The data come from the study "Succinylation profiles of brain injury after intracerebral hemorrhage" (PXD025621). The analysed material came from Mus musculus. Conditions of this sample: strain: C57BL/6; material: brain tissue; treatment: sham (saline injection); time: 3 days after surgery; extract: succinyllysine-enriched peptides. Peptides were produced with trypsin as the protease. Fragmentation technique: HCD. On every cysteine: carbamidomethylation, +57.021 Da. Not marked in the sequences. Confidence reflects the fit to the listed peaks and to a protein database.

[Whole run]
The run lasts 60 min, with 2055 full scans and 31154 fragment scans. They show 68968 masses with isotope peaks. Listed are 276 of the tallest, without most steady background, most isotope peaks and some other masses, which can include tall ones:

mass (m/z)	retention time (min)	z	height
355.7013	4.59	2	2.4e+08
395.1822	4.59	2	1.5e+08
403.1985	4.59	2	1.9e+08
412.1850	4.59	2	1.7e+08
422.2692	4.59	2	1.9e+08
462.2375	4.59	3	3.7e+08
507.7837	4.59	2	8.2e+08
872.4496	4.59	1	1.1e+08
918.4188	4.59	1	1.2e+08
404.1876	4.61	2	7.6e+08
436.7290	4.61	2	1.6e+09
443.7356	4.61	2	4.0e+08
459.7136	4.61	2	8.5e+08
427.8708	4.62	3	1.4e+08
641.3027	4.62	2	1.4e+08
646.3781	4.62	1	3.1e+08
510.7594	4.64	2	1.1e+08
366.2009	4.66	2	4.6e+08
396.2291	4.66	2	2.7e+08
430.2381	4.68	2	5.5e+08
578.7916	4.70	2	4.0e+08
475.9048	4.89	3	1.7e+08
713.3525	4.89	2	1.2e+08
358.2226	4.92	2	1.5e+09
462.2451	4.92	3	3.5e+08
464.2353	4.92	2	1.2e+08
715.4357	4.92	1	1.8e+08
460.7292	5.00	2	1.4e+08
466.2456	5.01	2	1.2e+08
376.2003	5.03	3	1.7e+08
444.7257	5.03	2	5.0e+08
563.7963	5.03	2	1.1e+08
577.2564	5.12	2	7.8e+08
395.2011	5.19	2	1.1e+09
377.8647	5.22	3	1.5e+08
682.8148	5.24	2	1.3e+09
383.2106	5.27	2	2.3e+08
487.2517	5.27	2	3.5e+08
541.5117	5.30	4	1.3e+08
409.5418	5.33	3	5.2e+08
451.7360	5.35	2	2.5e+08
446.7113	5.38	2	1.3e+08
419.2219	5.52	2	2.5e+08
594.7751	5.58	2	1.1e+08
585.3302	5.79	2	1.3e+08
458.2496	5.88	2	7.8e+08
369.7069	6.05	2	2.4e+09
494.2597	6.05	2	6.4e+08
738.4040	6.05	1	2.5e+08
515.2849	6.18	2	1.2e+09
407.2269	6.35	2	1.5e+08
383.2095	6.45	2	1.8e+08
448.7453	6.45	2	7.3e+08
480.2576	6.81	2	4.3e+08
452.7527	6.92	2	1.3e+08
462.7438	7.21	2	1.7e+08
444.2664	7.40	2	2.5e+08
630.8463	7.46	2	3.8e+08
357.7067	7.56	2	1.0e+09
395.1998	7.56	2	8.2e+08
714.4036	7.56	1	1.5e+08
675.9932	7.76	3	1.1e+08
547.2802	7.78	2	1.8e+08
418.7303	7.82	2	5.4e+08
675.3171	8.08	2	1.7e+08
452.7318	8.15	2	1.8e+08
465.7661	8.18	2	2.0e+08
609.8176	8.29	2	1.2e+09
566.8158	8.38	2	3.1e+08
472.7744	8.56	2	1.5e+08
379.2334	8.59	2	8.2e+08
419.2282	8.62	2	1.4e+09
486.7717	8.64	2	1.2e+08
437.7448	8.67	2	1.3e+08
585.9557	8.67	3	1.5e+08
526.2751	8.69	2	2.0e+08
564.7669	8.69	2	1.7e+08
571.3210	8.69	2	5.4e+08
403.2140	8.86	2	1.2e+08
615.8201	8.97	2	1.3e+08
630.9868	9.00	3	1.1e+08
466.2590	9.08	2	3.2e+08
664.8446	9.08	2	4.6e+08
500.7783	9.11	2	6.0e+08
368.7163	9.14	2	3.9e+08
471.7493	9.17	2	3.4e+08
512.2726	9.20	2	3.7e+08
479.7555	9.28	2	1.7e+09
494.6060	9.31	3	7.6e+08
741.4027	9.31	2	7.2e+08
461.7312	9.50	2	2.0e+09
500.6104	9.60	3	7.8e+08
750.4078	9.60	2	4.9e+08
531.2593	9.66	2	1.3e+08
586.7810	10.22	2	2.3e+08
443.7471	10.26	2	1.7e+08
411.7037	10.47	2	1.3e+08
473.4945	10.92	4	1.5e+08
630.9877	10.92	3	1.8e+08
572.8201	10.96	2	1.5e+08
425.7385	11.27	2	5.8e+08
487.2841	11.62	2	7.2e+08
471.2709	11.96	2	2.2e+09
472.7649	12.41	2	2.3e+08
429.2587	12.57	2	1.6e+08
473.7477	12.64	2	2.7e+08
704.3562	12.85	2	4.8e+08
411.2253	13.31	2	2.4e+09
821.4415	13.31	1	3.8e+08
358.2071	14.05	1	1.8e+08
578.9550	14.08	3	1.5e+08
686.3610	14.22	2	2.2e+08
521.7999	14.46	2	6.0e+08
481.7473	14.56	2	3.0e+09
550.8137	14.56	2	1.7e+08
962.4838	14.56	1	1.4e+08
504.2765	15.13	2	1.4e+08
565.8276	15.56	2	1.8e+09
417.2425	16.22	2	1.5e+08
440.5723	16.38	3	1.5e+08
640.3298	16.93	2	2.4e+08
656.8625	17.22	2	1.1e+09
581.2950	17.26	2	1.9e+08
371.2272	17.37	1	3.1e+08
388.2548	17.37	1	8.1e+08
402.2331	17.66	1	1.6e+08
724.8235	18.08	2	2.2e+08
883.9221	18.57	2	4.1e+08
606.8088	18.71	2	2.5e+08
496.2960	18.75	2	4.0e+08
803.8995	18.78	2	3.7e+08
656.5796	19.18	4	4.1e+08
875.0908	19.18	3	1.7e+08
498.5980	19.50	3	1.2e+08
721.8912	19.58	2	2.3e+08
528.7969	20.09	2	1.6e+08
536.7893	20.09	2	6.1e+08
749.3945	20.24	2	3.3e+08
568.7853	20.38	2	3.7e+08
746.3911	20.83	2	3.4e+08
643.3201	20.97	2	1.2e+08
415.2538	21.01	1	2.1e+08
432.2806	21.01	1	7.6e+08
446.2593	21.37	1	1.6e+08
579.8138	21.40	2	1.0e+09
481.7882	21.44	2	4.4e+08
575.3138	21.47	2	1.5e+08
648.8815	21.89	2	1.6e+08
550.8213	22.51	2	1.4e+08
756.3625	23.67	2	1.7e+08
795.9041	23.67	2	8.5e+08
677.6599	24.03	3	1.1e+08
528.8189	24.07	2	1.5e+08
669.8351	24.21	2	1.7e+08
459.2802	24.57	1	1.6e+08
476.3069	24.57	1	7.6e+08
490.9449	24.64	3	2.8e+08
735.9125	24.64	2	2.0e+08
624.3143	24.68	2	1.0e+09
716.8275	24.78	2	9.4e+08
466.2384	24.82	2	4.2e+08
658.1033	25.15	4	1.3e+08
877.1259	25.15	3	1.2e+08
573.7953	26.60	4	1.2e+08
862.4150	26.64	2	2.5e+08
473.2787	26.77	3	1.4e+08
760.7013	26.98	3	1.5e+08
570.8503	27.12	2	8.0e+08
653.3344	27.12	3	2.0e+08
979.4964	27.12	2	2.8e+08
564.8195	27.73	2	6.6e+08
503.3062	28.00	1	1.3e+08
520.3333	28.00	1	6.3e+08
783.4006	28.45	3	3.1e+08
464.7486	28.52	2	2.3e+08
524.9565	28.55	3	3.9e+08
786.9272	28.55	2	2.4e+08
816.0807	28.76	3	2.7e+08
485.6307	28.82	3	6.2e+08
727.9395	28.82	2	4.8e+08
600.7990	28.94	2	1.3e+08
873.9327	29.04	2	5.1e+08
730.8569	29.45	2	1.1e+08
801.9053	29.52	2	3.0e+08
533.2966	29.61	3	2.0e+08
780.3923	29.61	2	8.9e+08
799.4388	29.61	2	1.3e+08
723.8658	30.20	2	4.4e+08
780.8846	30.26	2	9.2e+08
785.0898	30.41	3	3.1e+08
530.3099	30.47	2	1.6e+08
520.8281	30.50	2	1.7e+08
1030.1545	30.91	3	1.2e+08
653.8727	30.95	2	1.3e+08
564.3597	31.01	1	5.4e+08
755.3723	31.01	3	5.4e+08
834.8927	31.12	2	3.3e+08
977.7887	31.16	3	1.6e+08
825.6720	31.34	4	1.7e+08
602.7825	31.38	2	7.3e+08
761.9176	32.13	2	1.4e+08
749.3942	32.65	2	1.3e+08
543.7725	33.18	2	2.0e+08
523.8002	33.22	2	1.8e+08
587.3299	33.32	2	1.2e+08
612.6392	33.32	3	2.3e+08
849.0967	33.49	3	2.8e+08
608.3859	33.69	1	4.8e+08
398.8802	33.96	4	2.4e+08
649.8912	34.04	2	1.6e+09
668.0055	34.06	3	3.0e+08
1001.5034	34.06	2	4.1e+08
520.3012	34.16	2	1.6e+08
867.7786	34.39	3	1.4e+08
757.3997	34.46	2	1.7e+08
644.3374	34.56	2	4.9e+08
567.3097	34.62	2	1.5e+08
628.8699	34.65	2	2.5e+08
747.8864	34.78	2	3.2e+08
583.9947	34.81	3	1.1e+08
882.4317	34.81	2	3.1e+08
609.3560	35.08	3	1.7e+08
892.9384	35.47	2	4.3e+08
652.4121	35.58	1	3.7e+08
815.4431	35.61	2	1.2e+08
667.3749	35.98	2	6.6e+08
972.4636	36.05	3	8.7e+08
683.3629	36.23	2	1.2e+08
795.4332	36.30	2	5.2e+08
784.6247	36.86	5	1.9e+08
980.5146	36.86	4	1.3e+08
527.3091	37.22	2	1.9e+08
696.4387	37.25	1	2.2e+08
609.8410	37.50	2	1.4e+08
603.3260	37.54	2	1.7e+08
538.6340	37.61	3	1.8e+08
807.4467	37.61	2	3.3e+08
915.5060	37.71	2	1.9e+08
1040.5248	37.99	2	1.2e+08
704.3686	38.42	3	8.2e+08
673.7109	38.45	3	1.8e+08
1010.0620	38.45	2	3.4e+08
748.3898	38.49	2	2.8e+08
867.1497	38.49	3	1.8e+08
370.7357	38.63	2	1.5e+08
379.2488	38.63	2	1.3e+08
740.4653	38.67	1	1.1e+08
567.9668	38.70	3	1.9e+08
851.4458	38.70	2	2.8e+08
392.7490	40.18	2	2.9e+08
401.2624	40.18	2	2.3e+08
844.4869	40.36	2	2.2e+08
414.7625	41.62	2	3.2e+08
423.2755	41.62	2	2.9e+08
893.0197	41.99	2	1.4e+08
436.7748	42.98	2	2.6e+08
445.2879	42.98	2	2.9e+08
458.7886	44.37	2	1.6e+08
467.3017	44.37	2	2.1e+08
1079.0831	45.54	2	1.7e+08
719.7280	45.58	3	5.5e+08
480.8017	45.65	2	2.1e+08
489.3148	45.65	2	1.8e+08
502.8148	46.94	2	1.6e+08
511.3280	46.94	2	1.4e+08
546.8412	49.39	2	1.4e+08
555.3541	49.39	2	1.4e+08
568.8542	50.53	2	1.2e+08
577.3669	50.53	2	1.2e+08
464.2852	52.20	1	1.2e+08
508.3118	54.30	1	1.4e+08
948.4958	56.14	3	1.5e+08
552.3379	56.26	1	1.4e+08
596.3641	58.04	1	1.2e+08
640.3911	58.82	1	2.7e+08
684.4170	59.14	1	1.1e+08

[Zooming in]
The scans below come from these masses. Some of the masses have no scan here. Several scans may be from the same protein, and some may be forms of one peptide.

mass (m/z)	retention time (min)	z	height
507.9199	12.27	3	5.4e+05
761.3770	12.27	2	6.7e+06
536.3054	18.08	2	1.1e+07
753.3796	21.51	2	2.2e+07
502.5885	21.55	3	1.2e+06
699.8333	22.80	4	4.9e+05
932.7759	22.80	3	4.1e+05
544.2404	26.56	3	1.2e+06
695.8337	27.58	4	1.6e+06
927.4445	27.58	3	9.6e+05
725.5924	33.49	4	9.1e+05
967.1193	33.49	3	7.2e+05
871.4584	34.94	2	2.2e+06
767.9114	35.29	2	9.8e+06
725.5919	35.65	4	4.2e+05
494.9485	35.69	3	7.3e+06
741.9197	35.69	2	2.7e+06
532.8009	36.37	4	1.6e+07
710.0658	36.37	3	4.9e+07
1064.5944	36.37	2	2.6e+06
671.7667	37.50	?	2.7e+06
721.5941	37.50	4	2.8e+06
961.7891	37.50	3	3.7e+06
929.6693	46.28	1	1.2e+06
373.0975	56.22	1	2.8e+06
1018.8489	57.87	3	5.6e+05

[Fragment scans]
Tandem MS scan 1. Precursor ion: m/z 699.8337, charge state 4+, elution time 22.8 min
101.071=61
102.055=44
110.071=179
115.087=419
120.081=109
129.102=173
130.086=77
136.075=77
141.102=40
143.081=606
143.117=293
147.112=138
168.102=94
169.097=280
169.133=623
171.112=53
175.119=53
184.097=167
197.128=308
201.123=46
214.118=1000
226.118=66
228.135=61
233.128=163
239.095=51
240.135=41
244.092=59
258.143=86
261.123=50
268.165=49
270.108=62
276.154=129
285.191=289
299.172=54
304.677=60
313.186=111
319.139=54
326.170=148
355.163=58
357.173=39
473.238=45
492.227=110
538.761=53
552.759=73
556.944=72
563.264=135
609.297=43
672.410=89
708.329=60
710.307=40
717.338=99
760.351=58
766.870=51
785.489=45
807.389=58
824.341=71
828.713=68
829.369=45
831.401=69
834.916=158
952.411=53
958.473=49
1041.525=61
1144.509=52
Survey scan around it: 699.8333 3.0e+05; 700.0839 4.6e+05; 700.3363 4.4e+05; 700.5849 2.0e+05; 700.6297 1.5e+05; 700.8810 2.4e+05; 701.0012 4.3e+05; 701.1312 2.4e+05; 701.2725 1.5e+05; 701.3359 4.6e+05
Fragment annotation: 147.112: y1 | 276.154: y2 | 492.227: y4 | 563.264: y5 | 710.307: y6 | 824.341: y7 | 1144.509: y18^2 | 828.713: y20^3 | 143.081: b2 | 214.118: b3 | 313.186: b4 | 129.102: y1-H2O | 130.086: y1-NH3 | 258.143: y2-H2O | 115.087: a2 | 285.191: a4 | 143.117: AV-CO internal | 169.133: VP-CO internal | 171.112: AV internal | 197.128: VP internal | 201.123: LS internal | 228.135: VQ internal | 268.165: AVP internal | 326.170: PVE internal | 357.173: EVQ internal | 473.238: PVEF internal | 101.071: imm Q | 102.055: imm E | 110.071: imm H | 120.081: imm F
Candidate: AAAVPVEFK(succ)EHHLSEVQNM(ox)ASEEK [fairly high, 90%]

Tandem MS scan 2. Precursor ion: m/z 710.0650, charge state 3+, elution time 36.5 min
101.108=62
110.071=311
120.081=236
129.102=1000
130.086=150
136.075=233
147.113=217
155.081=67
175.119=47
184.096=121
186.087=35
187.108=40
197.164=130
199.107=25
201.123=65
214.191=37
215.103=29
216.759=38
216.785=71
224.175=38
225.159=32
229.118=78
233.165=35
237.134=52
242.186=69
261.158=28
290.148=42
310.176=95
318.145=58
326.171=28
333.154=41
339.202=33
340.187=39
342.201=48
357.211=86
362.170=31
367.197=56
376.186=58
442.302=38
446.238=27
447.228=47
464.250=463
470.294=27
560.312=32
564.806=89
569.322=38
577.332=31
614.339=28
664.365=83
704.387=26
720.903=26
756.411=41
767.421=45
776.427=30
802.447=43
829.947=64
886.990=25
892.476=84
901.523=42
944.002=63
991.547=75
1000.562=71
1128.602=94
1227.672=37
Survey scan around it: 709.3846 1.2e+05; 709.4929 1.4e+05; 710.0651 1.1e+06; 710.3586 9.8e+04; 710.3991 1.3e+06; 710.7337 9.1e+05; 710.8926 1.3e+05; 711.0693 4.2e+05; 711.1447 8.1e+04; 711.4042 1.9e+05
Fragment annotation: 147.113: y1 | 310.176: y2 | 367.197: y3 | 464.250: y4 | 577.332: y5 | 664.365: y6 | 892.476: y7 | 991.547: y8 | 1128.602: y9 | 564.806: y9^2 | 1227.672: y10 | 614.339: y10^2 | 720.903: y12^2 | 756.411: y13^2 | 829.947: y14^2 | 944.002: y16^2 | 242.186: b2 | 357.211: b3 | 470.294: b4 | 802.447: b7 | 569.322: b10^2 | 776.427: b13^2 | 129.102: y1-H2O | 130.086: y1-NH3 | 446.238: y4-H2O | 447.228: y4-NH3 | 560.312: y5-NH3 | 224.175: b2-H2O | 225.159: b2-NH3 | 339.202: b3-H2O | 340.187: b3-NH3 | 767.421: b13-H2O^2 | 101.108: a1 | 214.191: a2 | 442.302: a4 | 704.387: prec-NH3^3 | 155.081: PG internal | 186.087: AN internal | 201.123: SL internal | 229.118: LD internal | 233.165: LF-CO internal | 237.134: VH internal | 261.158: LF internal | 318.145: PGY internal | 333.154: FAN internal | 342.201: LDL internal | 376.186: DLF internal | 110.071: imm H | 120.081: imm F | 136.075: imm Y
Candidate: KLDLFANVVHVK(succ)SLPGYK [high, 99%]

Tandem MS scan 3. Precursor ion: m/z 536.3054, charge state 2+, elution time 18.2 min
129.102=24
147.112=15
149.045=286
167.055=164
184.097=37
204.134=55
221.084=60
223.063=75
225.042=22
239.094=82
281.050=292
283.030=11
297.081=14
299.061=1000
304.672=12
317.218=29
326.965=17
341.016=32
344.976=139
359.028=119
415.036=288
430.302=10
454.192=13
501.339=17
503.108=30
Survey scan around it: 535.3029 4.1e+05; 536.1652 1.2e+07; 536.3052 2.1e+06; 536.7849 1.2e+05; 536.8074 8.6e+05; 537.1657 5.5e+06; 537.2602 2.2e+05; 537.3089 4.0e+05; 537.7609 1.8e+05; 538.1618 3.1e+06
Fragment annotation: 147.112: y1 | 204.134: y2 | 317.218: y3 | 430.302: y4 | 501.339: y5 | 129.102: y1-H2O | 454.192: b3-H2O
Candidate: ENK(succ)VAIIGK [fairly high, 90%]

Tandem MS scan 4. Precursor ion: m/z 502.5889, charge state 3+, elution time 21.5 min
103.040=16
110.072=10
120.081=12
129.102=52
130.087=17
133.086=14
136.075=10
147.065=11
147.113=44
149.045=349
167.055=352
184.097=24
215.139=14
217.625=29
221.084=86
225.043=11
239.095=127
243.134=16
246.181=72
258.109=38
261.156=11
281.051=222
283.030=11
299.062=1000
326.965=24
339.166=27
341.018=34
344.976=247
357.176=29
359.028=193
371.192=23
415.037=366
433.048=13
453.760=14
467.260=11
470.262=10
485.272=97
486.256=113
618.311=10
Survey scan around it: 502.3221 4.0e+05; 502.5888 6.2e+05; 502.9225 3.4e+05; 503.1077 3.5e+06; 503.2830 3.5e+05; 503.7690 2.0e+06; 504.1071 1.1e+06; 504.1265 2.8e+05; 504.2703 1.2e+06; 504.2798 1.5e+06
Fragment annotation: 147.113: y1 | 261.156: y2 | 618.311: y4 | 243.134: b2 | 371.192: b3 | 470.262: b4 | 129.102: y1-H2O | 130.087: y1-NH3 | 215.139: a2
Candidate: LEQVLSSMK(succ)ENK [fairly high, 90%]

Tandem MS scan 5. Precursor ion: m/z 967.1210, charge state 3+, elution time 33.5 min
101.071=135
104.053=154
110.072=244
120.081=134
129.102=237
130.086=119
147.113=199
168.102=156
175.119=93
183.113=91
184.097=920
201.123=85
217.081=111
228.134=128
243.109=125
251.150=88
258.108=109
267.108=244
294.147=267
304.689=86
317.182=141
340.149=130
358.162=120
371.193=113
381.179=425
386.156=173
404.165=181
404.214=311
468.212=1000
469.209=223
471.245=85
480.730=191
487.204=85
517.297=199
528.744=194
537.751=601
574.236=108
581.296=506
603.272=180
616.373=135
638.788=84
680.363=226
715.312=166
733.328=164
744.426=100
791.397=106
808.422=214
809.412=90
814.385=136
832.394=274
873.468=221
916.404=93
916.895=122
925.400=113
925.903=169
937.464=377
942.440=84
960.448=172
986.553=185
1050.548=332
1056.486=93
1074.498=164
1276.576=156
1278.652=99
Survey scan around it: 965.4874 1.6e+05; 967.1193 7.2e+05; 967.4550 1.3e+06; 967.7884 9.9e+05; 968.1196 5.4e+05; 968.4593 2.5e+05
Fragment annotation: 147.113: y1 | 294.147: y2 | 381.179: y3 | 468.212: y4 | 581.296: y5 | 680.363: y6 | 808.422: y7 | 937.464: y8 | 1050.548: y9 | 1278.652: y10 | 267.108: b2 | 404.165: b3 | 733.328: b6 | 832.394: b7 | 960.448: b8 | 480.730: b8^2 | 1074.498: b9 | 537.751: b9^2 | 603.272: b10^2 | 1276.576: b11 | 638.788: b11^2 | 925.400: b15^2 | 129.102: y1-H2O | 130.086: y1-NH3 | 317.182: y3-CH4SO | 404.214: y4-CH4SO | 517.297: y5-CH4SO | 744.426: y7-CH4SO | 791.397: y7-NH3 | 873.468: y8-CH4SO | 986.553: y9-CH4SO | 386.156: b3-H2O | 715.312: b6-H2O | 358.162: b6-H2O^2 | 814.385: b7-H2O | 942.440: b8-H2O | 1056.486: b9-H2O | 528.744: b9-H2O^2 | 916.404: b15-H2O^2 | 916.895: b15-NH3^2 | 183.113: LS-H2O internal | 201.123: LS internal | 217.081: SE internal | 228.134: VQ internal | 243.109: QN internal | 251.150: HL internal | 258.108: EQ internal | 371.193: LEQ internal | 471.245: EK(succ)L internal | 487.204: EEK(succ) internal | 574.236: SEEK(succ) internal | 101.071: imm Q | 104.053: imm M | 110.072: imm H | 925.903: b15^2 isotope
Candidate: EHHLSEVQNMASEEK(succ)LEQVLSSM(ox)K [high, 99%]

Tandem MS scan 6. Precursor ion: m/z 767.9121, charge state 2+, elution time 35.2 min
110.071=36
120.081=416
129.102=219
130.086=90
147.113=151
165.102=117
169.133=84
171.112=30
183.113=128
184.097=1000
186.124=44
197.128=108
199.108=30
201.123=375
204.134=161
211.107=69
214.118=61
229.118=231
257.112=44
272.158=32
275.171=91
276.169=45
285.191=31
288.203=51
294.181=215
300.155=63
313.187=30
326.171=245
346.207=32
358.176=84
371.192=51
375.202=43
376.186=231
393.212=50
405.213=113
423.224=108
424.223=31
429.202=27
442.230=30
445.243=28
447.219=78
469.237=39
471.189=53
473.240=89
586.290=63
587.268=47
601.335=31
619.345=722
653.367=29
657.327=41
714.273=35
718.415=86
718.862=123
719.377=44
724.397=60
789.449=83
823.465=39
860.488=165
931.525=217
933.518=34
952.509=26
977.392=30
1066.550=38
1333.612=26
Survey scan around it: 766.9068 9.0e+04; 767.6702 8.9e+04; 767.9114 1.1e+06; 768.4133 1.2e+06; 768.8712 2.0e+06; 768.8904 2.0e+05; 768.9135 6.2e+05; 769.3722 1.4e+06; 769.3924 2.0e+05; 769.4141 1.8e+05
Fragment annotation: 147.113: y1 | 294.181: y2 | 423.224: y3 | 619.345: y5 | 718.415: y6 | 789.449: y7 | 860.488: y8 | 931.525: y9 | 229.118: b2 | 376.186: b3 | 129.102: y1-H2O | 130.086: y1-NH3 | 276.169: y2-H2O | 405.213: y3-H2O | 601.335: y5-H2O | 211.107: b2-H2O | 358.176: b3-H2O | 586.290: b4-H2O | 587.268: b4-NH3 | 657.327: b5-H2O | 201.123: a2 | 169.133: VP-CO internal | 171.112: AV internal | 197.128: VP internal | 214.118: AAA internal | 272.158: K(succ)A-CO internal | 300.155: K(succ)A internal | 313.187: AAAV internal | 326.171: PVE internal | 371.192: K(succ)AA internal | 442.230: K(succ)AAA internal | 473.240: PVEF internal | 120.081: imm F
Candidate: EVFK(succ)AAAVPVEFK [high, 99%]

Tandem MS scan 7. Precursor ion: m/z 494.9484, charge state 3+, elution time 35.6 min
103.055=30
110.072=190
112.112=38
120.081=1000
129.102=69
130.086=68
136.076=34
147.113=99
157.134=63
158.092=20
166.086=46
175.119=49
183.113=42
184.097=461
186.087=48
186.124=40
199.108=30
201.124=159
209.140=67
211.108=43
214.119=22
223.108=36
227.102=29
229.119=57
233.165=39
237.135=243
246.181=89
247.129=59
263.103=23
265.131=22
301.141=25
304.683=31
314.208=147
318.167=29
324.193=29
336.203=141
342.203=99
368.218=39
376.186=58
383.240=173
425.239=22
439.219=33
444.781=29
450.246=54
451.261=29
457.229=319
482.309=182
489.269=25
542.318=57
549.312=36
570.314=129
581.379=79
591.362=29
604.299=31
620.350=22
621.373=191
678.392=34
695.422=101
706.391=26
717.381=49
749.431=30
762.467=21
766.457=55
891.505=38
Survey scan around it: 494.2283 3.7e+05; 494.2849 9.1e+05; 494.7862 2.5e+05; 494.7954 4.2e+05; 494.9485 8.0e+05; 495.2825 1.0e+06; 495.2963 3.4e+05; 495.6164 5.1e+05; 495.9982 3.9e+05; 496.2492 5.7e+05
Fragment annotation: 147.113: y1 | 246.181: y2 | 383.240: y3 | 482.309: y4 | 581.379: y5 | 695.422: y6 | 766.457: y7 | 342.203: b2 | 457.229: b3 | 229.119: b3^2 | 570.314: b4 | 717.381: b5 | 129.102: y1-H2O | 130.086: y1-NH3 | 678.392: y6-NH3 | 749.431: y7-NH3 | 324.193: b2-H2O | 439.219: b3-H2O | 201.124: a1 | 314.208: a2 | 542.318: a4 | 489.269: prec-NH3^3 | 158.092: AN-CO internal | 186.087: AN internal | 186.124: NV-CO internal | 209.140: VH-CO internal | 214.119: NV internal | 237.135: VH internal | 336.203: VVH internal | 376.186: DLF internal | 450.246: NVVH internal | 110.072: imm H | 120.081: imm F
Candidate: K(succ)LDLFANVVHVK [high, 99%]

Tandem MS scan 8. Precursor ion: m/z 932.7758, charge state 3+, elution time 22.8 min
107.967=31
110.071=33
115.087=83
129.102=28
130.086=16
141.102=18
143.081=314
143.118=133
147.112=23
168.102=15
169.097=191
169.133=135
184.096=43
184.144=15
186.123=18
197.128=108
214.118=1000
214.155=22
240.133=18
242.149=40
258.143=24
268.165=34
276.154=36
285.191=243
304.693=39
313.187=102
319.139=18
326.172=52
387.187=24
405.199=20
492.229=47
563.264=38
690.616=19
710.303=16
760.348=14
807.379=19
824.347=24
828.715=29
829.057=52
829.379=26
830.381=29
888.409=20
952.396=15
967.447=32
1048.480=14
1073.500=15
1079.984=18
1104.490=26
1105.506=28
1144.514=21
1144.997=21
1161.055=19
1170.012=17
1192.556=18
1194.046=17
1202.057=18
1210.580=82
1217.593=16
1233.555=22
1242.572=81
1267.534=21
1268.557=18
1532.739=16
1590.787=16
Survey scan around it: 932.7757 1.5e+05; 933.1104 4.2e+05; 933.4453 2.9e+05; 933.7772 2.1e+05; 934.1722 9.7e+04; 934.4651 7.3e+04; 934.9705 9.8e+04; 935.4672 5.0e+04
Same neutral mass as scan 1, in a different charge state and at about the same time. Recurring here: scan 1's b4, y1, y2, y4, y5, y6, y7 and y18^2.
Fragment annotation: 147.112: y1 | 276.154: y2 | 405.199: y3 | 492.229: y4 | 563.264: y5 | 710.303: y6 | 824.347: y7 | 952.396: y8 | 1267.534: y11 | 1079.984: y17^2 | 1144.514: y18^2 | 1194.046: y19^2 | 1242.572: y20^2 | 143.081: b2 | 214.118: b3 | 313.187: b4 | 129.102: y1-H2O | 130.086: y1-NH3 | 258.143: y2-H2O | 387.187: y3-H2O | 760.348: y7-CH4SO | 888.409: y8-CH4SO | 1233.555: y20-H2O^2 | 115.087: a2 | 186.123: a3 | 285.191: a4 | 169.133: VP-CO internal | 197.128: VP internal | 242.149: AAV internal | 268.165: AVP internal | 326.172: PVE internal | 110.071: imm H
Candidate: AAAVPVEFK(succ)EHHLSEVQNM(ox)ASEEK [high, 99%]

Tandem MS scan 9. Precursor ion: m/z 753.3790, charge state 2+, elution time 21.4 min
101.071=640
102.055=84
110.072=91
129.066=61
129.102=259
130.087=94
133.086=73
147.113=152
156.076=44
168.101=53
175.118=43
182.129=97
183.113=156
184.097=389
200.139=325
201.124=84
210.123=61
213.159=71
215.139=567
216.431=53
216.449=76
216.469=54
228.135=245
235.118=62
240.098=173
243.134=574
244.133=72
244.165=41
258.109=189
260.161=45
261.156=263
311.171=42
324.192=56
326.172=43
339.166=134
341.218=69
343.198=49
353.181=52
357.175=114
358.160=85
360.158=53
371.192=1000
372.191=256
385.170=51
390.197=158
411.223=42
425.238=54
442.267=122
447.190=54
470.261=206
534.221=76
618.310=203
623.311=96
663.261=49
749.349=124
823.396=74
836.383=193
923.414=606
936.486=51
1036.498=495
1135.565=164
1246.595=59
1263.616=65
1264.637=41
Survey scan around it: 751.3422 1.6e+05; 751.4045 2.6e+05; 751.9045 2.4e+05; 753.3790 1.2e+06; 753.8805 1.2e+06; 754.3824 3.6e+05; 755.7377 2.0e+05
The same neutral mass as scan 4, in a different charge state and at about the same time. The peaks in common include that scan's b2, b3, b4, y1, y2 and y4.
Fragment annotation: 147.113: y1 | 261.156: y2 | 390.197: y3 | 618.310: y4 | 749.349: y5 | 836.383: y6 | 923.414: y7 | 1036.498: y8 | 1135.565: y9 | 1263.616: y10 | 243.134: b2 | 371.192: b3 | 470.261: b4 | 623.311: b10^2 | 129.102: y1-H2O | 130.087: y1-NH3 | 372.191: y3-H2O | 1246.595: y10-NH3 | 353.181: b3-H2O | 215.139: a2 | 343.198: a3 | 442.267: a4 | 183.113: LS-H2O internal | 200.139: QV-CO internal | 201.124: LS internal | 213.159: VL internal | 228.135: QV internal | 240.098: EQ-H2O internal | 258.109: EQ internal | 339.166: EQV-H2O internal | 341.218: QVL internal | 357.175: EQV internal | 358.160: K(succ)E internal | 360.158: MK(succ) internal | 447.190: SMK(succ) internal | 534.221: SSMK(succ) internal | 101.071: imm Q | 102.055: imm E
Candidate: LEQVLSSMK(succ)ENK [high, 99%]

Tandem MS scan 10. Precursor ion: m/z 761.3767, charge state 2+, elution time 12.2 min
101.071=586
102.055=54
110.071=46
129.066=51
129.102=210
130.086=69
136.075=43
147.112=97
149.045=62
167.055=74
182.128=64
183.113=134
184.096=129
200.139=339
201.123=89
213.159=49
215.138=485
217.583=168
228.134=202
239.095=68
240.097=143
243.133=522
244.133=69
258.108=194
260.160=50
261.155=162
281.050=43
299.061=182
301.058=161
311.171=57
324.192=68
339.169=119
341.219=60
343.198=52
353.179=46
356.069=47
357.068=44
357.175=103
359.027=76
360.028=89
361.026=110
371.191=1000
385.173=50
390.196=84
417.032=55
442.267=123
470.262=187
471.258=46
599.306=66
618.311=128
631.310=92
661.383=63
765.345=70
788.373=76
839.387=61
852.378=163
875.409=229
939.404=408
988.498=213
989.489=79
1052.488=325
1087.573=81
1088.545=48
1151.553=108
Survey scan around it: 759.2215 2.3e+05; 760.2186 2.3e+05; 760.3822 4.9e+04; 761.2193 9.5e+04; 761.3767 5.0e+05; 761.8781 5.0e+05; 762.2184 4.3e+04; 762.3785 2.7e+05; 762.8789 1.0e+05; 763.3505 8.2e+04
Against scan 4, this peptide measures about 15.99 Da heavier. Recurring here: that scan's b2, b3, b4, y1, y2 and y4.
Fragment annotation: 147.112: y1 | 261.155: y2 | 390.196: y3 | 618.311: y4 | 765.345: y5 | 852.378: y6 | 939.404: y7 | 1052.488: y8 | 1151.553: y9 | 243.133: b2 | 371.191: b3 | 470.262: b4 | 129.102: y1-H2O | 130.086: y1-NH3 | 788.373: y6-CH4SO | 875.409: y7-CH4SO | 988.498: y8-CH4SO | 353.179: b3-H2O | 215.138: a2 | 343.198: a3 | 442.267: a4 | 183.113: LS-H2O internal | 200.139: QV-CO internal | 201.123: LS internal | 213.159: VL internal | 228.134: QV internal | 240.097: EQ-H2O internal | 258.108: EQ internal | 341.219: QVL internal | 357.175: EQV internal | 101.071: imm Q | 102.055: imm E
Candidate: LEQVLSSM(ox)K(succ)ENK [high, 99%]

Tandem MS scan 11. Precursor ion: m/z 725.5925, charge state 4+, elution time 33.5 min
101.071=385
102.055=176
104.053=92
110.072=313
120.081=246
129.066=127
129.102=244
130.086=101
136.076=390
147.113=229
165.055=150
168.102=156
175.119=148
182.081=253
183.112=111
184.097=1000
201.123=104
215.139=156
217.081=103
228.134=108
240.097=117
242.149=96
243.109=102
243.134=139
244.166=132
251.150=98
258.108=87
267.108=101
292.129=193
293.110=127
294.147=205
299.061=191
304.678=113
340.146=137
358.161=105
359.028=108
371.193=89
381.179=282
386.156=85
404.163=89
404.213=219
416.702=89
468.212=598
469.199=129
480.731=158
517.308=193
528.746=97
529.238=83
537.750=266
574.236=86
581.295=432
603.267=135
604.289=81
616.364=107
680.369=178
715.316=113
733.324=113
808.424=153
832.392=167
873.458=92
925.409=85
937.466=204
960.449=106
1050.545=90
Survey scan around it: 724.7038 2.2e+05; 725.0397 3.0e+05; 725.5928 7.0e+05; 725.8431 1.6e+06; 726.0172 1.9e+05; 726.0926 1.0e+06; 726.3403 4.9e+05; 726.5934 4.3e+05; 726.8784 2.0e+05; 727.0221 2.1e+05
The same neutral mass as scan 5, in a different charge state and at about the same time. Recurring here: that scan's y2, y3, y4, y5, y6, y7, y8 and y9.
Fragment annotation: 147.113: y1 | 294.147: y2 | 381.179: y3 | 468.212: y4 | 581.295: y5 | 680.369: y6 | 808.424: y7 | 937.466: y8 | 1050.545: y9 | 267.108: b2 | 404.163: b3 | 604.289: b5 | 733.324: b6 | 832.392: b7 | 416.702: b7^2 | 960.449: b8 | 480.731: b8^2 | 537.750: b9^2 | 603.267: b10^2 | 925.409: b15^2 | 129.102: y1-H2O | 130.086: y1-NH3 | 404.213: y4-CH4SO | 616.364: y6-CH4SO | 386.156: b3-H2O | 715.316: b6-H2O | 358.161: b6-H2O^2 | 528.746: b9-H2O^2 | 529.238: b9-NH3^2 | 102.055: a1 | 183.112: LS-H2O internal | 201.123: LS internal | 215.139: LE-CO internal | 217.081: SE internal | 228.134: VQ internal | 240.097: EQ-H2O internal | 243.109: QN internal | 243.134: LE internal | 251.150: HL internal | 258.108: EQ internal | 371.193: LEQ internal | 574.236: SEEK(succ) internal | 101.071: imm Q | 104.053: imm M | 110.072: imm H
Candidate: EHHLSEVQNMASEEK(succ)LEQVLSSM(ox)K [high, 99%]

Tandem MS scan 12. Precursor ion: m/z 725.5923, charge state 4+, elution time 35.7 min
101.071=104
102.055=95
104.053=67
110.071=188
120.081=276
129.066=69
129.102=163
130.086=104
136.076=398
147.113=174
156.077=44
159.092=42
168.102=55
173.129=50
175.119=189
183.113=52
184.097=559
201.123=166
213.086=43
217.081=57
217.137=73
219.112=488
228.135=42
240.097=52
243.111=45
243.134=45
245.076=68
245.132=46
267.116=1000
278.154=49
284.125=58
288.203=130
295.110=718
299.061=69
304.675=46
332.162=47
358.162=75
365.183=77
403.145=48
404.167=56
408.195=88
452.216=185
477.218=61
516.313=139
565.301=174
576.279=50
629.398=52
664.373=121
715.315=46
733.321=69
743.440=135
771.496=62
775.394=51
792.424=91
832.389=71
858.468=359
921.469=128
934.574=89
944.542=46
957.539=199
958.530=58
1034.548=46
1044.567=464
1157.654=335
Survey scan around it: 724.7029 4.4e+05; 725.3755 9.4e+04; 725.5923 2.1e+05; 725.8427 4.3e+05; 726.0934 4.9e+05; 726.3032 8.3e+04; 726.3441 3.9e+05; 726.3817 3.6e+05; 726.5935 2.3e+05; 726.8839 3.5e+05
The same precursor as scan 11, but 2 min later. A modification may sit on another residue here, which would move the fragments between the two sites. Recurring here: that scan's b3, b6, b7 and y1.
Fragment annotation: 147.113: y1 | 278.154: y2 | 365.183: y3 | 452.216: y4 | 565.301: y5 | 664.373: y6 | 792.424: y7 | 921.469: y8 | 1034.548: y9 | 404.167: b3 | 733.321: b6 | 832.389: b7 | 129.102: y1-H2O | 130.086: y1-NH3 | 775.394: y7-NH3 | 715.315: b6-H2O | 358.162: b6-H2O^2 | 102.055: a1 | 101.071: imm Q | 104.053: imm M | 110.071: imm H
Candidate: EHHLSEVQNM(ox)ASEEK(succ)LEQVLSSMK [high, 99%]

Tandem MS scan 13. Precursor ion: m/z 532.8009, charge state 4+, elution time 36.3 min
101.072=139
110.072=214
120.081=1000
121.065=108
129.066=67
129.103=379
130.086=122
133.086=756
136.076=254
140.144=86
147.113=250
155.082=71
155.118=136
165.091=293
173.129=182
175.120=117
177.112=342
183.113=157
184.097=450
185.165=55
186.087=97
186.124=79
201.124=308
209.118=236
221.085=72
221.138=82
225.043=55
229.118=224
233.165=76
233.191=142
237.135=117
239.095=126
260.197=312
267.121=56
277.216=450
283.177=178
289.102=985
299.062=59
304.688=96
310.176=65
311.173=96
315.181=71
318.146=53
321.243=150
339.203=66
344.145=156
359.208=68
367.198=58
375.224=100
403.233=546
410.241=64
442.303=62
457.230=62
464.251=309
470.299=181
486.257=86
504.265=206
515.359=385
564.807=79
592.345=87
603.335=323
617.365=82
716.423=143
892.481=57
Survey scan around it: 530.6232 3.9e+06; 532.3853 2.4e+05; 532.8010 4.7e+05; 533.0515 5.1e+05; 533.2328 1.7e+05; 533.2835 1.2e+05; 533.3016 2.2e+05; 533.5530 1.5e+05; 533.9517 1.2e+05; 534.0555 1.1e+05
The same neutral mass as scan 2, in a different charge state and at about the same time. The peaks in common include scan 2's b4, y1, y2, y3, y4, y7 and y9^2.
Fragment annotation: 147.113: y1 | 310.176: y2 | 367.198: y3 | 464.251: y4 | 892.481: y7 | 564.807: y9^2 | 470.299: b4 | 617.365: b5 | 129.103: y1-H2O | 130.086: y1-NH3 | 339.203: b3-H2O | 442.303: a4 | 318.146: PGY internal | 110.072: imm H | 120.081: imm F | 136.076: imm Y
Candidate: KLDLFANVVHVK(succ)SLPGYK [fairly high, 90%]

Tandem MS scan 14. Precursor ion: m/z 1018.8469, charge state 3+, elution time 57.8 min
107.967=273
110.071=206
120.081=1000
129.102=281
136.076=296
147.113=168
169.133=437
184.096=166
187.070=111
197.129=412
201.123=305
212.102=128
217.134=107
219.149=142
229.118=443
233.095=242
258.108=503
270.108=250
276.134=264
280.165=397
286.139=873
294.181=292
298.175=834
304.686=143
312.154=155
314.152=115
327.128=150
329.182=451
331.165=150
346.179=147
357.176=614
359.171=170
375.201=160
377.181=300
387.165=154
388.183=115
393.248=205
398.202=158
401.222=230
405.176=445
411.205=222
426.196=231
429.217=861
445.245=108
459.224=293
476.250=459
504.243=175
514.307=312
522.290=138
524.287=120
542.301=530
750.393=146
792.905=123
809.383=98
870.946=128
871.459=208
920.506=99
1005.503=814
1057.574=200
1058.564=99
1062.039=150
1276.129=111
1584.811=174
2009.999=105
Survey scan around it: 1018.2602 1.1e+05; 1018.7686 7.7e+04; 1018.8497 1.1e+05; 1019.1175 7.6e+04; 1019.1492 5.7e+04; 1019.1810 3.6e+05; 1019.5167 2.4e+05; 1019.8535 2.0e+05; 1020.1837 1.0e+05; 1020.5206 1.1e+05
Fragment annotation: 147.113: y1 | 294.181: y2 | 393.248: y3 | 197.129: y3^2 | 522.290: y4 | 750.393: y5 | 920.506: y7 | 1057.574: y8 | 1584.811: y13 | 792.905: y13^2 | 870.946: y15^2 | 2009.999: y18 | 1005.503: y18^2 | 1062.039: y19^2 | 1276.129: y23^2 | 229.118: b2 | 286.139: b3 | 357.176: b4 | 504.243: b5 | 129.102: y1-H2O | 201.123: a2 | 329.182: a4 | 476.250: a5 | 258.108: EGA internal | 270.108: PGD internal | 276.134: GAF internal | 280.165: PVT-H2O internal | 298.175: PVT internal | 327.128: PGDG internal | 346.179: TML internal | 405.176: EGAF internal | 426.196: PGDGV internal | 429.217: PVTM internal | 445.245: FPVT internal | 542.301: PVTML internal | 110.071: imm H | 120.081: imm F
Candidate: VEGAFPVTMLPGDGVGPELMHAVK(succ)EVFK [high, 99%]

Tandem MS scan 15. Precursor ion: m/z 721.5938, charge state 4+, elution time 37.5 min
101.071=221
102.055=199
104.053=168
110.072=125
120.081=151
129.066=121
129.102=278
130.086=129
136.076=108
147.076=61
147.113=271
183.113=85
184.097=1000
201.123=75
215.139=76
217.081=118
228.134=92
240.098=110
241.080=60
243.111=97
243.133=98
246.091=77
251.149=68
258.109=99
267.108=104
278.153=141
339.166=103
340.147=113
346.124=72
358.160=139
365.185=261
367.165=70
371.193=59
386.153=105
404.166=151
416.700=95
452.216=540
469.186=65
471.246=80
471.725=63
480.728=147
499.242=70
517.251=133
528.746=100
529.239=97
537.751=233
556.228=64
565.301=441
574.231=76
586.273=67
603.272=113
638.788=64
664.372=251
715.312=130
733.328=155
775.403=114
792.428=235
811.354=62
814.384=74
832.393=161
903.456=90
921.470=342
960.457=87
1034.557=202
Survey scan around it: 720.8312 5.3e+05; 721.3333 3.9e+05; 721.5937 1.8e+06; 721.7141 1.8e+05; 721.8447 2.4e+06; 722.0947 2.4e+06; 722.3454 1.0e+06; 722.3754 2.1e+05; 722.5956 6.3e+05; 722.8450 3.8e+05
Against scan 12, this peptide measures about 15.99 Da lighter. Shared peaks include scan 12's y2, y3, y4, y5, y6, y7, y8 and y9.
Fragment annotation: 147.113: y1 | 278.153: y2 | 365.185: y3 | 452.216: y4 | 565.301: y5 | 664.372: y6 | 792.428: y7 | 921.470: y8 | 1034.557: y9 | 267.108: b2 | 404.166: b3 | 517.251: b4 | 733.328: b6 | 367.165: b6^2 | 832.393: b7 | 416.700: b7^2 | 960.457: b8 | 480.728: b8^2 | 537.751: b9^2 | 603.272: b10^2 | 638.788: b11^2 | 811.354: b14^2 | 129.102: y1-H2O | 130.086: y1-NH3 | 775.403: y7-NH3 | 903.456: y8-H2O | 386.153: b3-H2O | 499.242: b4-H2O | 586.273: b5-H2O | 715.312: b6-H2O | 358.160: b6-H2O^2 | 814.384: b7-H2O | 471.725: b8-H2O^2 | 528.746: b9-H2O^2 | 529.239: b9-NH3^2 | 102.055: a1 | 183.113: LS-H2O internal | 201.123: LS internal | 215.139: LE-CO internal | 217.081: SE internal | 228.134: VQ internal | 240.098: EQ-H2O internal | 243.133: LE internal | 246.091: NM internal | 251.149: HL internal | 258.109: EQ internal | 346.124: SEE internal | 371.193: LEQ internal | 471.246: EK(succ)L internal | 574.231: SEEK(succ) internal | 101.071: imm Q | 104.053: imm M | 110.072: imm H
Candidate: EHHLSEVQNMASEEK(succ)LEQVLSSMK [high, 99%]

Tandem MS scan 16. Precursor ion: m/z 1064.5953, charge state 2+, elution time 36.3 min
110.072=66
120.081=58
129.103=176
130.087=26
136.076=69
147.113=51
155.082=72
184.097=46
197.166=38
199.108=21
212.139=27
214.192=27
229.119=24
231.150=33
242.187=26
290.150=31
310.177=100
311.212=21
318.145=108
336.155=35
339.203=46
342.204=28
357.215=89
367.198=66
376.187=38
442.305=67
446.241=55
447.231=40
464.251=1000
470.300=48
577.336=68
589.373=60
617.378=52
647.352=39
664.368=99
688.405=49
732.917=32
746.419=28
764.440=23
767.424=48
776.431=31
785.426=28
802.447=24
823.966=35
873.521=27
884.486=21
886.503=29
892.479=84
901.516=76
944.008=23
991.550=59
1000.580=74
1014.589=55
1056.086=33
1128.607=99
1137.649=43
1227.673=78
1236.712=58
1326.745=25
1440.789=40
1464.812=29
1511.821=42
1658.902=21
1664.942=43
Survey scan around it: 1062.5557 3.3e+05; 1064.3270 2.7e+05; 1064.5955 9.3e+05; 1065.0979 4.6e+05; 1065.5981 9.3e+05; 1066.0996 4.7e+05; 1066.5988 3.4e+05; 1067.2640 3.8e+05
Same neutral mass as scan 13, at another charge and at about the same time. Shared peaks include that scan's b4, y1, y2, y3, y4 and y7.
Fragment annotation: 147.113: y1 | 310.177: y2 | 367.198: y3 | 464.251: y4 | 577.336: y5 | 664.368: y6 | 892.479: y7 | 991.550: y8 | 1128.607: y9 | 1227.673: y10 | 1326.745: y11 | 1440.789: y12 | 1511.821: y13 | 1658.902: y14 | 944.008: y16^2 | 242.187: b2 | 357.215: b3 | 470.300: b4 | 688.405: b6 | 802.447: b7 | 901.516: b8 | 1000.580: b9 | 1137.649: b10 | 1236.712: b11 | 1464.812: b12 | 732.917: b12^2 | 776.431: b13^2 | 1664.942: b14 | 129.103: y1-H2O | 130.087: y1-NH3 | 446.241: y4-H2O | 339.203: b3-H2O | 785.426: b7-NH3 | 884.486: b8-NH3 | 767.424: b13-H2O^2 | 823.966: b14-H2O^2 | 214.192: a2 | 442.305: a4 | 873.521: a8 | 1056.086: prec-NH3^2 | 155.082: PG internal | 229.119: LD internal | 318.145: PGY internal | 342.204: LDL internal | 376.187: DLF internal | 110.072: imm H | 120.081: imm F | 136.076: imm Y
Candidate: KLDLFANVVHVK(succ)SLPGYK [high, 99%]

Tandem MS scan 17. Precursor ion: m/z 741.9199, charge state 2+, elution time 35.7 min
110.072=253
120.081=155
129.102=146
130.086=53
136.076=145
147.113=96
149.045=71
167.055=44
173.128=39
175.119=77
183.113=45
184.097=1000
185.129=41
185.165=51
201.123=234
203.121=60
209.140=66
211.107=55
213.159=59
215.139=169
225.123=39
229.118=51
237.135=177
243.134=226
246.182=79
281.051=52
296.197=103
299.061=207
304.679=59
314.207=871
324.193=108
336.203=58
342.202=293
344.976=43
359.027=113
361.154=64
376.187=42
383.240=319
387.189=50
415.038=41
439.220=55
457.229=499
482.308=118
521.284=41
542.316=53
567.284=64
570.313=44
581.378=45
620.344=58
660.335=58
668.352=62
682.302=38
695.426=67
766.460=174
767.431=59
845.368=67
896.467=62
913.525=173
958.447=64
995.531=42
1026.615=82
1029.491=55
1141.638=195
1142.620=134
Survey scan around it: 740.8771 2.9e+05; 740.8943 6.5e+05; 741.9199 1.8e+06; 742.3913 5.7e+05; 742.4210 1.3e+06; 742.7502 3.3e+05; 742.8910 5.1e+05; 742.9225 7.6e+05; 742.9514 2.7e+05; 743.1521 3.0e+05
The same neutral mass as scan 7, in a different charge state and at about the same time. The peaks in common include that scan's b4, y1, y2, y3, y4, y5, y6 and y7.
Fragment annotation: 147.113: y1 | 246.182: y2 | 383.240: y3 | 482.308: y4 | 581.378: y5 | 695.426: y6 | 766.460: y7 | 913.525: y8 | 1026.615: y9 | 1141.638: y10 | 342.202: b2 | 457.229: b3 | 570.313: b4 | 129.102: y1-H2O | 130.086: y1-NH3 | 324.193: b2-H2O | 439.220: b3-H2O | 201.123: a1 | 314.207: a2 | 542.316: a4 | 209.140: VH-CO internal | 229.118: LD internal | 237.135: VH internal | 336.203: VVH internal | 376.187: DLF internal | 110.072: imm H | 120.081: imm F
Candidate: K(succ)LDLFANVVHVK [high, 99%]
Likely also present: ELVLALYDYQEK, charge 2, m/z 742.39; its peaks: 243.134: b2 | 682.302: y5 | 845.368: y6 | 958.447: y7 | 1029.491: y8

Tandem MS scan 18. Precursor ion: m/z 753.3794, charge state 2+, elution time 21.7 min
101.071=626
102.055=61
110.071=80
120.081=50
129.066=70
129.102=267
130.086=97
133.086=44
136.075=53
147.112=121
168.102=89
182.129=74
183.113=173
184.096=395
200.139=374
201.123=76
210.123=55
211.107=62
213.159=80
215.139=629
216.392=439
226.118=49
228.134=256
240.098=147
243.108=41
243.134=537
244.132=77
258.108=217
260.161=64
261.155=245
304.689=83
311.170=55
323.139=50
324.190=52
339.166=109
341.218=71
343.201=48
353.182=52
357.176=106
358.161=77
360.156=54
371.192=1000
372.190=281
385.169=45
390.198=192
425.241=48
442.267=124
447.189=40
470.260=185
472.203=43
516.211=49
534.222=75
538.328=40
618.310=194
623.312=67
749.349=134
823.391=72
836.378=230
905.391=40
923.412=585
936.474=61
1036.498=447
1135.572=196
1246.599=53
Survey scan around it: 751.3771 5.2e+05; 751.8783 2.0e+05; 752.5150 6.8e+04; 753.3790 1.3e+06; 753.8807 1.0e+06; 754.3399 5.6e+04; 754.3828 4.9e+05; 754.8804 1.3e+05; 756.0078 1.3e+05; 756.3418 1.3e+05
Same neutral mass as scan 4, at another charge and at about the same time. The peaks in common include that scan's b2, b3, b4, y1, y2 and y4.
Fragment annotation: 147.112: y1 | 261.155: y2 | 390.198: y3 | 618.310: y4 | 749.349: y5 | 836.378: y6 | 923.412: y7 | 1036.498: y8 | 1135.572: y9 | 243.134: b2 | 371.192: b3 | 470.260: b4 | 129.102: y1-H2O | 130.086: y1-NH3 | 244.132: y2-NH3 | 372.190: y3-H2O | 1246.599: y10-NH3 | 353.182: b3-H2O | 215.139: a2 | 343.201: a3 | 442.267: a4 | 183.113: LS-H2O internal | 200.139: QV-CO internal | 201.123: LS internal | 213.159: VL internal | 228.134: QV internal | 240.098: EQ-H2O internal | 258.108: EQ internal | 339.166: EQV-H2O internal | 341.218: QVL internal | 357.176: EQV internal | 358.161: K(succ)E internal | 360.156: MK(succ) internal | 447.189: SMK(succ) internal | 472.203: K(succ)EN internal | 534.222: SSMK(succ) internal | 101.071: imm Q | 102.055: imm E
Candidate: LEQVLSSMK(succ)ENK [high, 99%]

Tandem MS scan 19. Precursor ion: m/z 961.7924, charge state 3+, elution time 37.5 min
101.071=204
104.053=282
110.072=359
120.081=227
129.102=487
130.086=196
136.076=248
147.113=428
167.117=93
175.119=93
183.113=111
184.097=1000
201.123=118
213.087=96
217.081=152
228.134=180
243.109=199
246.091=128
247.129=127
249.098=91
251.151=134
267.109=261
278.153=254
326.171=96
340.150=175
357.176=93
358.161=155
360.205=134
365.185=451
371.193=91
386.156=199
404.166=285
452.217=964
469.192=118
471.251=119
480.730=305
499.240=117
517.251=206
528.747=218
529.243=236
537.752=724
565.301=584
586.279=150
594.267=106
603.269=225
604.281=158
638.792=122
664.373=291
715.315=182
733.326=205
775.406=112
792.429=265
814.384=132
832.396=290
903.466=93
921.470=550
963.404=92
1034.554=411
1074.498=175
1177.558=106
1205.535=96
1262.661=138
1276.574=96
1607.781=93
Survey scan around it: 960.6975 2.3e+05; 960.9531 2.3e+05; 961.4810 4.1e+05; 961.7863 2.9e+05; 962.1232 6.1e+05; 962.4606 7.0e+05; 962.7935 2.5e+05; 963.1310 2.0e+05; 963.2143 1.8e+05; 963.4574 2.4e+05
The same neutral mass as scan 15, in a different charge state and at about the same time. Recurring here: scan 15's y2, y3, y4, y5, y6, y7, y8 and y9.
Fragment annotation: 147.113: y1 | 278.153: y2 | 365.185: y3 | 452.217: y4 | 565.301: y5 | 664.373: y6 | 792.429: y7 | 921.470: y8 | 1034.554: y9 | 1262.661: y10 | 1607.781: y13 | 267.109: b2 | 404.166: b3 | 517.251: b4 | 604.281: b5 | 733.326: b6 | 832.396: b7 | 480.730: b8^2 | 1074.498: b9 | 537.752: b9^2 | 1205.535: b10 | 603.269: b10^2 | 1276.574: b11 | 638.792: b11^2 | 129.102: y1-H2O | 130.086: y1-NH3 | 775.406: y7-NH3 | 903.466: y8-H2O | 249.098: b2-H2O | 386.156: b3-H2O | 499.240: b4-H2O | 586.279: b5-H2O | 715.315: b6-H2O | 358.161: b6-H2O^2 | 814.384: b7-H2O | 528.747: b9-H2O^2 | 529.243: b9-NH3^2 | 594.267: b10-H2O^2 | 183.113: LS-H2O internal | 201.123: LS internal | 217.081: SE internal | 228.134: VQ internal | 243.109: QN internal | 246.091: NM internal | 251.151: HL internal | 357.176: EVQ internal | 371.193: LEQ internal | 101.071: imm Q | 104.053: imm M | 110.072: imm H
Candidate: EHHLSEVQNMASEEK(succ)LEQVLSSMK [high, 99%]

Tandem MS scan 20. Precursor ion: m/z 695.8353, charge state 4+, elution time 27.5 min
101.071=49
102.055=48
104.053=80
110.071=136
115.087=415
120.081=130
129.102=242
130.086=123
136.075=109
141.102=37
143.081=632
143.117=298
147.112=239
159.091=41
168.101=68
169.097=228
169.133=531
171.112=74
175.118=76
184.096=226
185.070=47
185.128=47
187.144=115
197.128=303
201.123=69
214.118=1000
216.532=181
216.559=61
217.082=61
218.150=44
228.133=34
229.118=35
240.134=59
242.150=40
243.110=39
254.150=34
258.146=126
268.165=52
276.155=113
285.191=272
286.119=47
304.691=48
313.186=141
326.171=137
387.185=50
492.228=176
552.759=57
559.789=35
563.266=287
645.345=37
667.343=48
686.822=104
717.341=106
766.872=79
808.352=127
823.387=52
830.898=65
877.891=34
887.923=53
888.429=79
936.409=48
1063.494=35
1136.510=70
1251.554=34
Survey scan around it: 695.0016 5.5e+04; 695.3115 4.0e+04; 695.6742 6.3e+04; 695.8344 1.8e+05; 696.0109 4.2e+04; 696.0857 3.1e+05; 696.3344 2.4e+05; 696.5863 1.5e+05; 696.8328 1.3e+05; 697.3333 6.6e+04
Compared with scan 8, this peptide measures about 15.99 Da lighter. The peaks in common include that scan's b2, b3, b4, y1, y2, y4 and y5. Shifted by that mass, divided by the ion's charge: that scan's y7 to 808.352, y8 to 936.409, y11 to 1251.554, y18^2 to 1136.510.
Fragment annotation: 147.112: y1 | 276.155: y2 | 492.228: y4 | 563.266: y5 | 808.352: y7 | 936.409: y8 | 1251.554: y11 | 1136.510: y18^2 | 823.387: y20^3 | 143.081: b2 | 214.118: b3 | 313.186: b4 | 129.102: y1-H2O | 130.086: y1-NH3 | 258.146: y2-H2O | 387.185: y3-H2O | 115.087: a2 | 285.191: a4 | 143.117: AV-CO internal | 169.133: VP-CO internal | 171.112: AV internal | 197.128: VP internal | 201.123: LS internal | 217.082: SE internal | 228.133: VQ internal | 229.118: VE internal | 242.150: AAV internal | 243.110: QN internal | 268.165: AVP internal | 326.171: PVE internal | 101.071: imm Q | 102.055: imm E | 104.053: imm M | 110.071: imm H | 120.081: imm F
Candidate: AAAVPVEFK(succ)EHHLSEVQNMASEEK [fairly high, 90%]

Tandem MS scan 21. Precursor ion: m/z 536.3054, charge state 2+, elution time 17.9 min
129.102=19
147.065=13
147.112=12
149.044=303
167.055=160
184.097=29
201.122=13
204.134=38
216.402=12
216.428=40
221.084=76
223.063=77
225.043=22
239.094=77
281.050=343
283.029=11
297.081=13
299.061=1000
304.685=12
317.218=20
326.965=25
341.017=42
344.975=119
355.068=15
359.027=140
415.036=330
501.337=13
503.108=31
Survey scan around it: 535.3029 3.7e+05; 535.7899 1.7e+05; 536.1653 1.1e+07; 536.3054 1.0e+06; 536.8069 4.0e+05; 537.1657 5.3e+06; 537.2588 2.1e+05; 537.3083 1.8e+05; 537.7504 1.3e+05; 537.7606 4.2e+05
The same precursor as scan 3 and at about the same time. Shared peaks include scan 3's y1, y2, y3 and y5.
Fragment annotation: 147.112: y1 | 204.134: y2 | 317.218: y3 | 501.337: y5 | 129.102: y1-H2O
Candidate: ENK(succ)VAIIGK [fairly high, 90%]

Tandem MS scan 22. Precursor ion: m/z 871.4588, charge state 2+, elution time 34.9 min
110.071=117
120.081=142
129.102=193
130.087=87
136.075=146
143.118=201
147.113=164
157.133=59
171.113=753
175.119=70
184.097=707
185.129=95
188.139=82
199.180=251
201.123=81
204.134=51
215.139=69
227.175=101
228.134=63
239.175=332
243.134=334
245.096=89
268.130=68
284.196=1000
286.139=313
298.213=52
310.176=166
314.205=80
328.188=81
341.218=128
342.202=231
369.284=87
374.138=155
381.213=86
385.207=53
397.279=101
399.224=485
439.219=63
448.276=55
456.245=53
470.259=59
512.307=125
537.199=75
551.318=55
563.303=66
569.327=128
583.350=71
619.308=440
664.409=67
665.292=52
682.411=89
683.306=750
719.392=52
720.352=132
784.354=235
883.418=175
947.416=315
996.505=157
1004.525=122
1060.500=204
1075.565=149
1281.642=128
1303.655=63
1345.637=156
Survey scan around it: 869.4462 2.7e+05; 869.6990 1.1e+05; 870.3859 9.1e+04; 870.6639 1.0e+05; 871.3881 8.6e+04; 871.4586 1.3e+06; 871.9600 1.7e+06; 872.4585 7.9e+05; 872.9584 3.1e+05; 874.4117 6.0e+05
Fragment annotation: 147.113: y1 | 310.176: y2 | 439.219: y3 | 683.306: y5 | 784.354: y6 | 947.416: y7 | 1060.500: y8 | 1345.637: y10 | 171.113: b2 | 284.196: b3 | 397.279: b4 | 682.411: b6 | 129.102: y1-H2O | 130.087: y1-NH3 | 619.308: y5-CH4SO | 665.292: y5-H2O | 720.352: y6-CH4SO | 883.418: y7-CH4SO | 996.505: y8-CH4SO | 1281.642: y10-CH4SO | 143.118: a2 | 369.284: a4 | 157.133: AI-CO internal | 185.129: AI internal | 199.180: II-CO internal | 227.175: II internal | 245.096: PM(ox) internal | 286.139: GK(succ) internal | 298.213: AII internal | 314.205: K(succ)I-CO internal | 342.202: K(succ)I internal | 374.138: PM(ox)E internal | 399.224: IGK(succ) internal | 512.307: IIGK(succ) internal | 537.199: PM(ox)EY internal | 136.075: imm Y
Candidate: VAIIGK(succ)IYTPM(ox)EYK [high, 99%]

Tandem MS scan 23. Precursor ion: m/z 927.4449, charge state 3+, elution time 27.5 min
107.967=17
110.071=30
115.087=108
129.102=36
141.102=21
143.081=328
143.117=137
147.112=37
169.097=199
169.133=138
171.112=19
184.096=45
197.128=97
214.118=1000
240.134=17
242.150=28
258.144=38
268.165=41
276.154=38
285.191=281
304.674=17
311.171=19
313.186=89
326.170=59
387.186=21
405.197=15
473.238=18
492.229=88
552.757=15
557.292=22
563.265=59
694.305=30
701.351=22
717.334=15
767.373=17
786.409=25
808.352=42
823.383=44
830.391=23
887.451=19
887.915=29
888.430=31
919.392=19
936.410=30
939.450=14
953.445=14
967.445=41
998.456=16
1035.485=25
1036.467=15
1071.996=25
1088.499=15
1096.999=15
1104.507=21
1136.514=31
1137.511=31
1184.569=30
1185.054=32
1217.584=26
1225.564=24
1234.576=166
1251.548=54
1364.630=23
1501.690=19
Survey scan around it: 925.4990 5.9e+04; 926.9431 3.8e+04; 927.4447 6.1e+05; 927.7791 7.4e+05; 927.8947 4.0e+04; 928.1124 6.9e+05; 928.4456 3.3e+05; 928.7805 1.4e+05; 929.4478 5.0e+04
The same neutral mass as scan 20, in a different charge state and at about the same time. Shared peaks include that scan's y1, y2, y4, y5, y7, y8, y11 and y18^2.
Fragment annotation: 147.112: y1 | 276.154: y2 | 405.197: y3 | 492.229: y4 | 563.265: y5 | 694.305: y6 | 808.352: y7 | 936.410: y8 | 1251.548: y11 | 1364.630: y12 | 1501.690: y13 | 998.456: y16^2 | 1071.996: y17^2 | 1136.514: y18^2 | 1234.576: y20^2 | 143.081: b2 | 214.118: b3 | 313.186: b4 | 129.102: y1-H2O | 258.144: y2-H2O | 387.186: y3-H2O | 1225.564: y20-H2O^2 | 115.087: a2 | 285.191: a4 | 143.117: AV-CO internal | 169.133: VP-CO internal | 171.112: AV internal | 197.128: VP internal | 242.150: AAV internal | 268.165: AVP internal | 326.170: PVE internal | 473.238: PVEF internal | 701.351: PVEFK(succ) internal | 830.391: PVEFK(succ)E internal | 110.071: imm H
Candidate: AAAVPVEFK(succ)EHHLSEVQNMASEEK [high, 99%]

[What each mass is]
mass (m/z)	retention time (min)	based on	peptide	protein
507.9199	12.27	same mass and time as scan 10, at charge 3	LEQVLSSM(ox)K(succ)ENK	Idh3b
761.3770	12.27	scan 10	LEQVLSSM(ox)K(succ)ENK	Idh3b
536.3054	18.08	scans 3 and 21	ENK(succ)VAIIGK	Idh3b
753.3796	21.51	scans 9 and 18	LEQVLSSMK(succ)ENK	Idh3b
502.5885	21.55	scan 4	LEQVLSSMK(succ)ENK	Idh3b
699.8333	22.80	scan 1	AAAVPVEFK(succ)EHHLSEVQNM(ox)ASEEK	Idh3b
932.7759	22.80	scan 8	AAAVPVEFK(succ)EHHLSEVQNM(ox)ASEEK	Idh3b
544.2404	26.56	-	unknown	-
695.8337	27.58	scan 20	AAAVPVEFK(succ)EHHLSEVQNMASEEK	Idh3b
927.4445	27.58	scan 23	AAAVPVEFK(succ)EHHLSEVQNMASEEK	Idh3b
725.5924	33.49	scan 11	EHHLSEVQNMASEEK(succ)LEQVLSSM(ox)K	Idh3b
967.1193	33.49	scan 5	EHHLSEVQNMASEEK(succ)LEQVLSSM(ox)K	Idh3b
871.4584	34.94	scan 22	VAIIGK(succ)IYTPM(ox)EYK	Idh3b
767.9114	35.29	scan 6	EVFK(succ)AAAVPVEFK	Idh3b
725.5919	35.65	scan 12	EHHLSEVQNM(ox)ASEEK(succ)LEQVLSSMK	Idh3b
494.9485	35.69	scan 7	K(succ)LDLFANVVHVK	Idh3b
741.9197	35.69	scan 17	K(succ)LDLFANVVHVK	Idh3b
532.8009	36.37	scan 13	KLDLFANVVHVK(succ)SLPGYK	Idh3b
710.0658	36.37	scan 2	KLDLFANVVHVK(succ)SLPGYK	Idh3b
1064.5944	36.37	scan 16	KLDLFANVVHVK(succ)SLPGYK	Idh3b
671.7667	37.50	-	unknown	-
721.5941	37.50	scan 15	EHHLSEVQNMASEEK(succ)LEQVLSSMK	Idh3b
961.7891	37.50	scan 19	EHHLSEVQNMASEEK(succ)LEQVLSSMK	Idh3b
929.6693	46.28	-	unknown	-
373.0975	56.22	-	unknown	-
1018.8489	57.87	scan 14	VEGAFPVTMLPGDGVGPELMHAVK(succ)EVFK	Idh3b

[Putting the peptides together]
- Scans 1, 2, 3, 4, 5, 6, 7, 8, 9, 10, 11, 12, 13, 14, 15, 16, 17, 18, 19, 20, 21, 22 and 23: 9 peptides of Isocitrate dehydrogenase [NAD] subunit, mitochondrial (Idh3b, Q91VA7). These scans cover residues 44-121 and 134-151 of its 384 residues.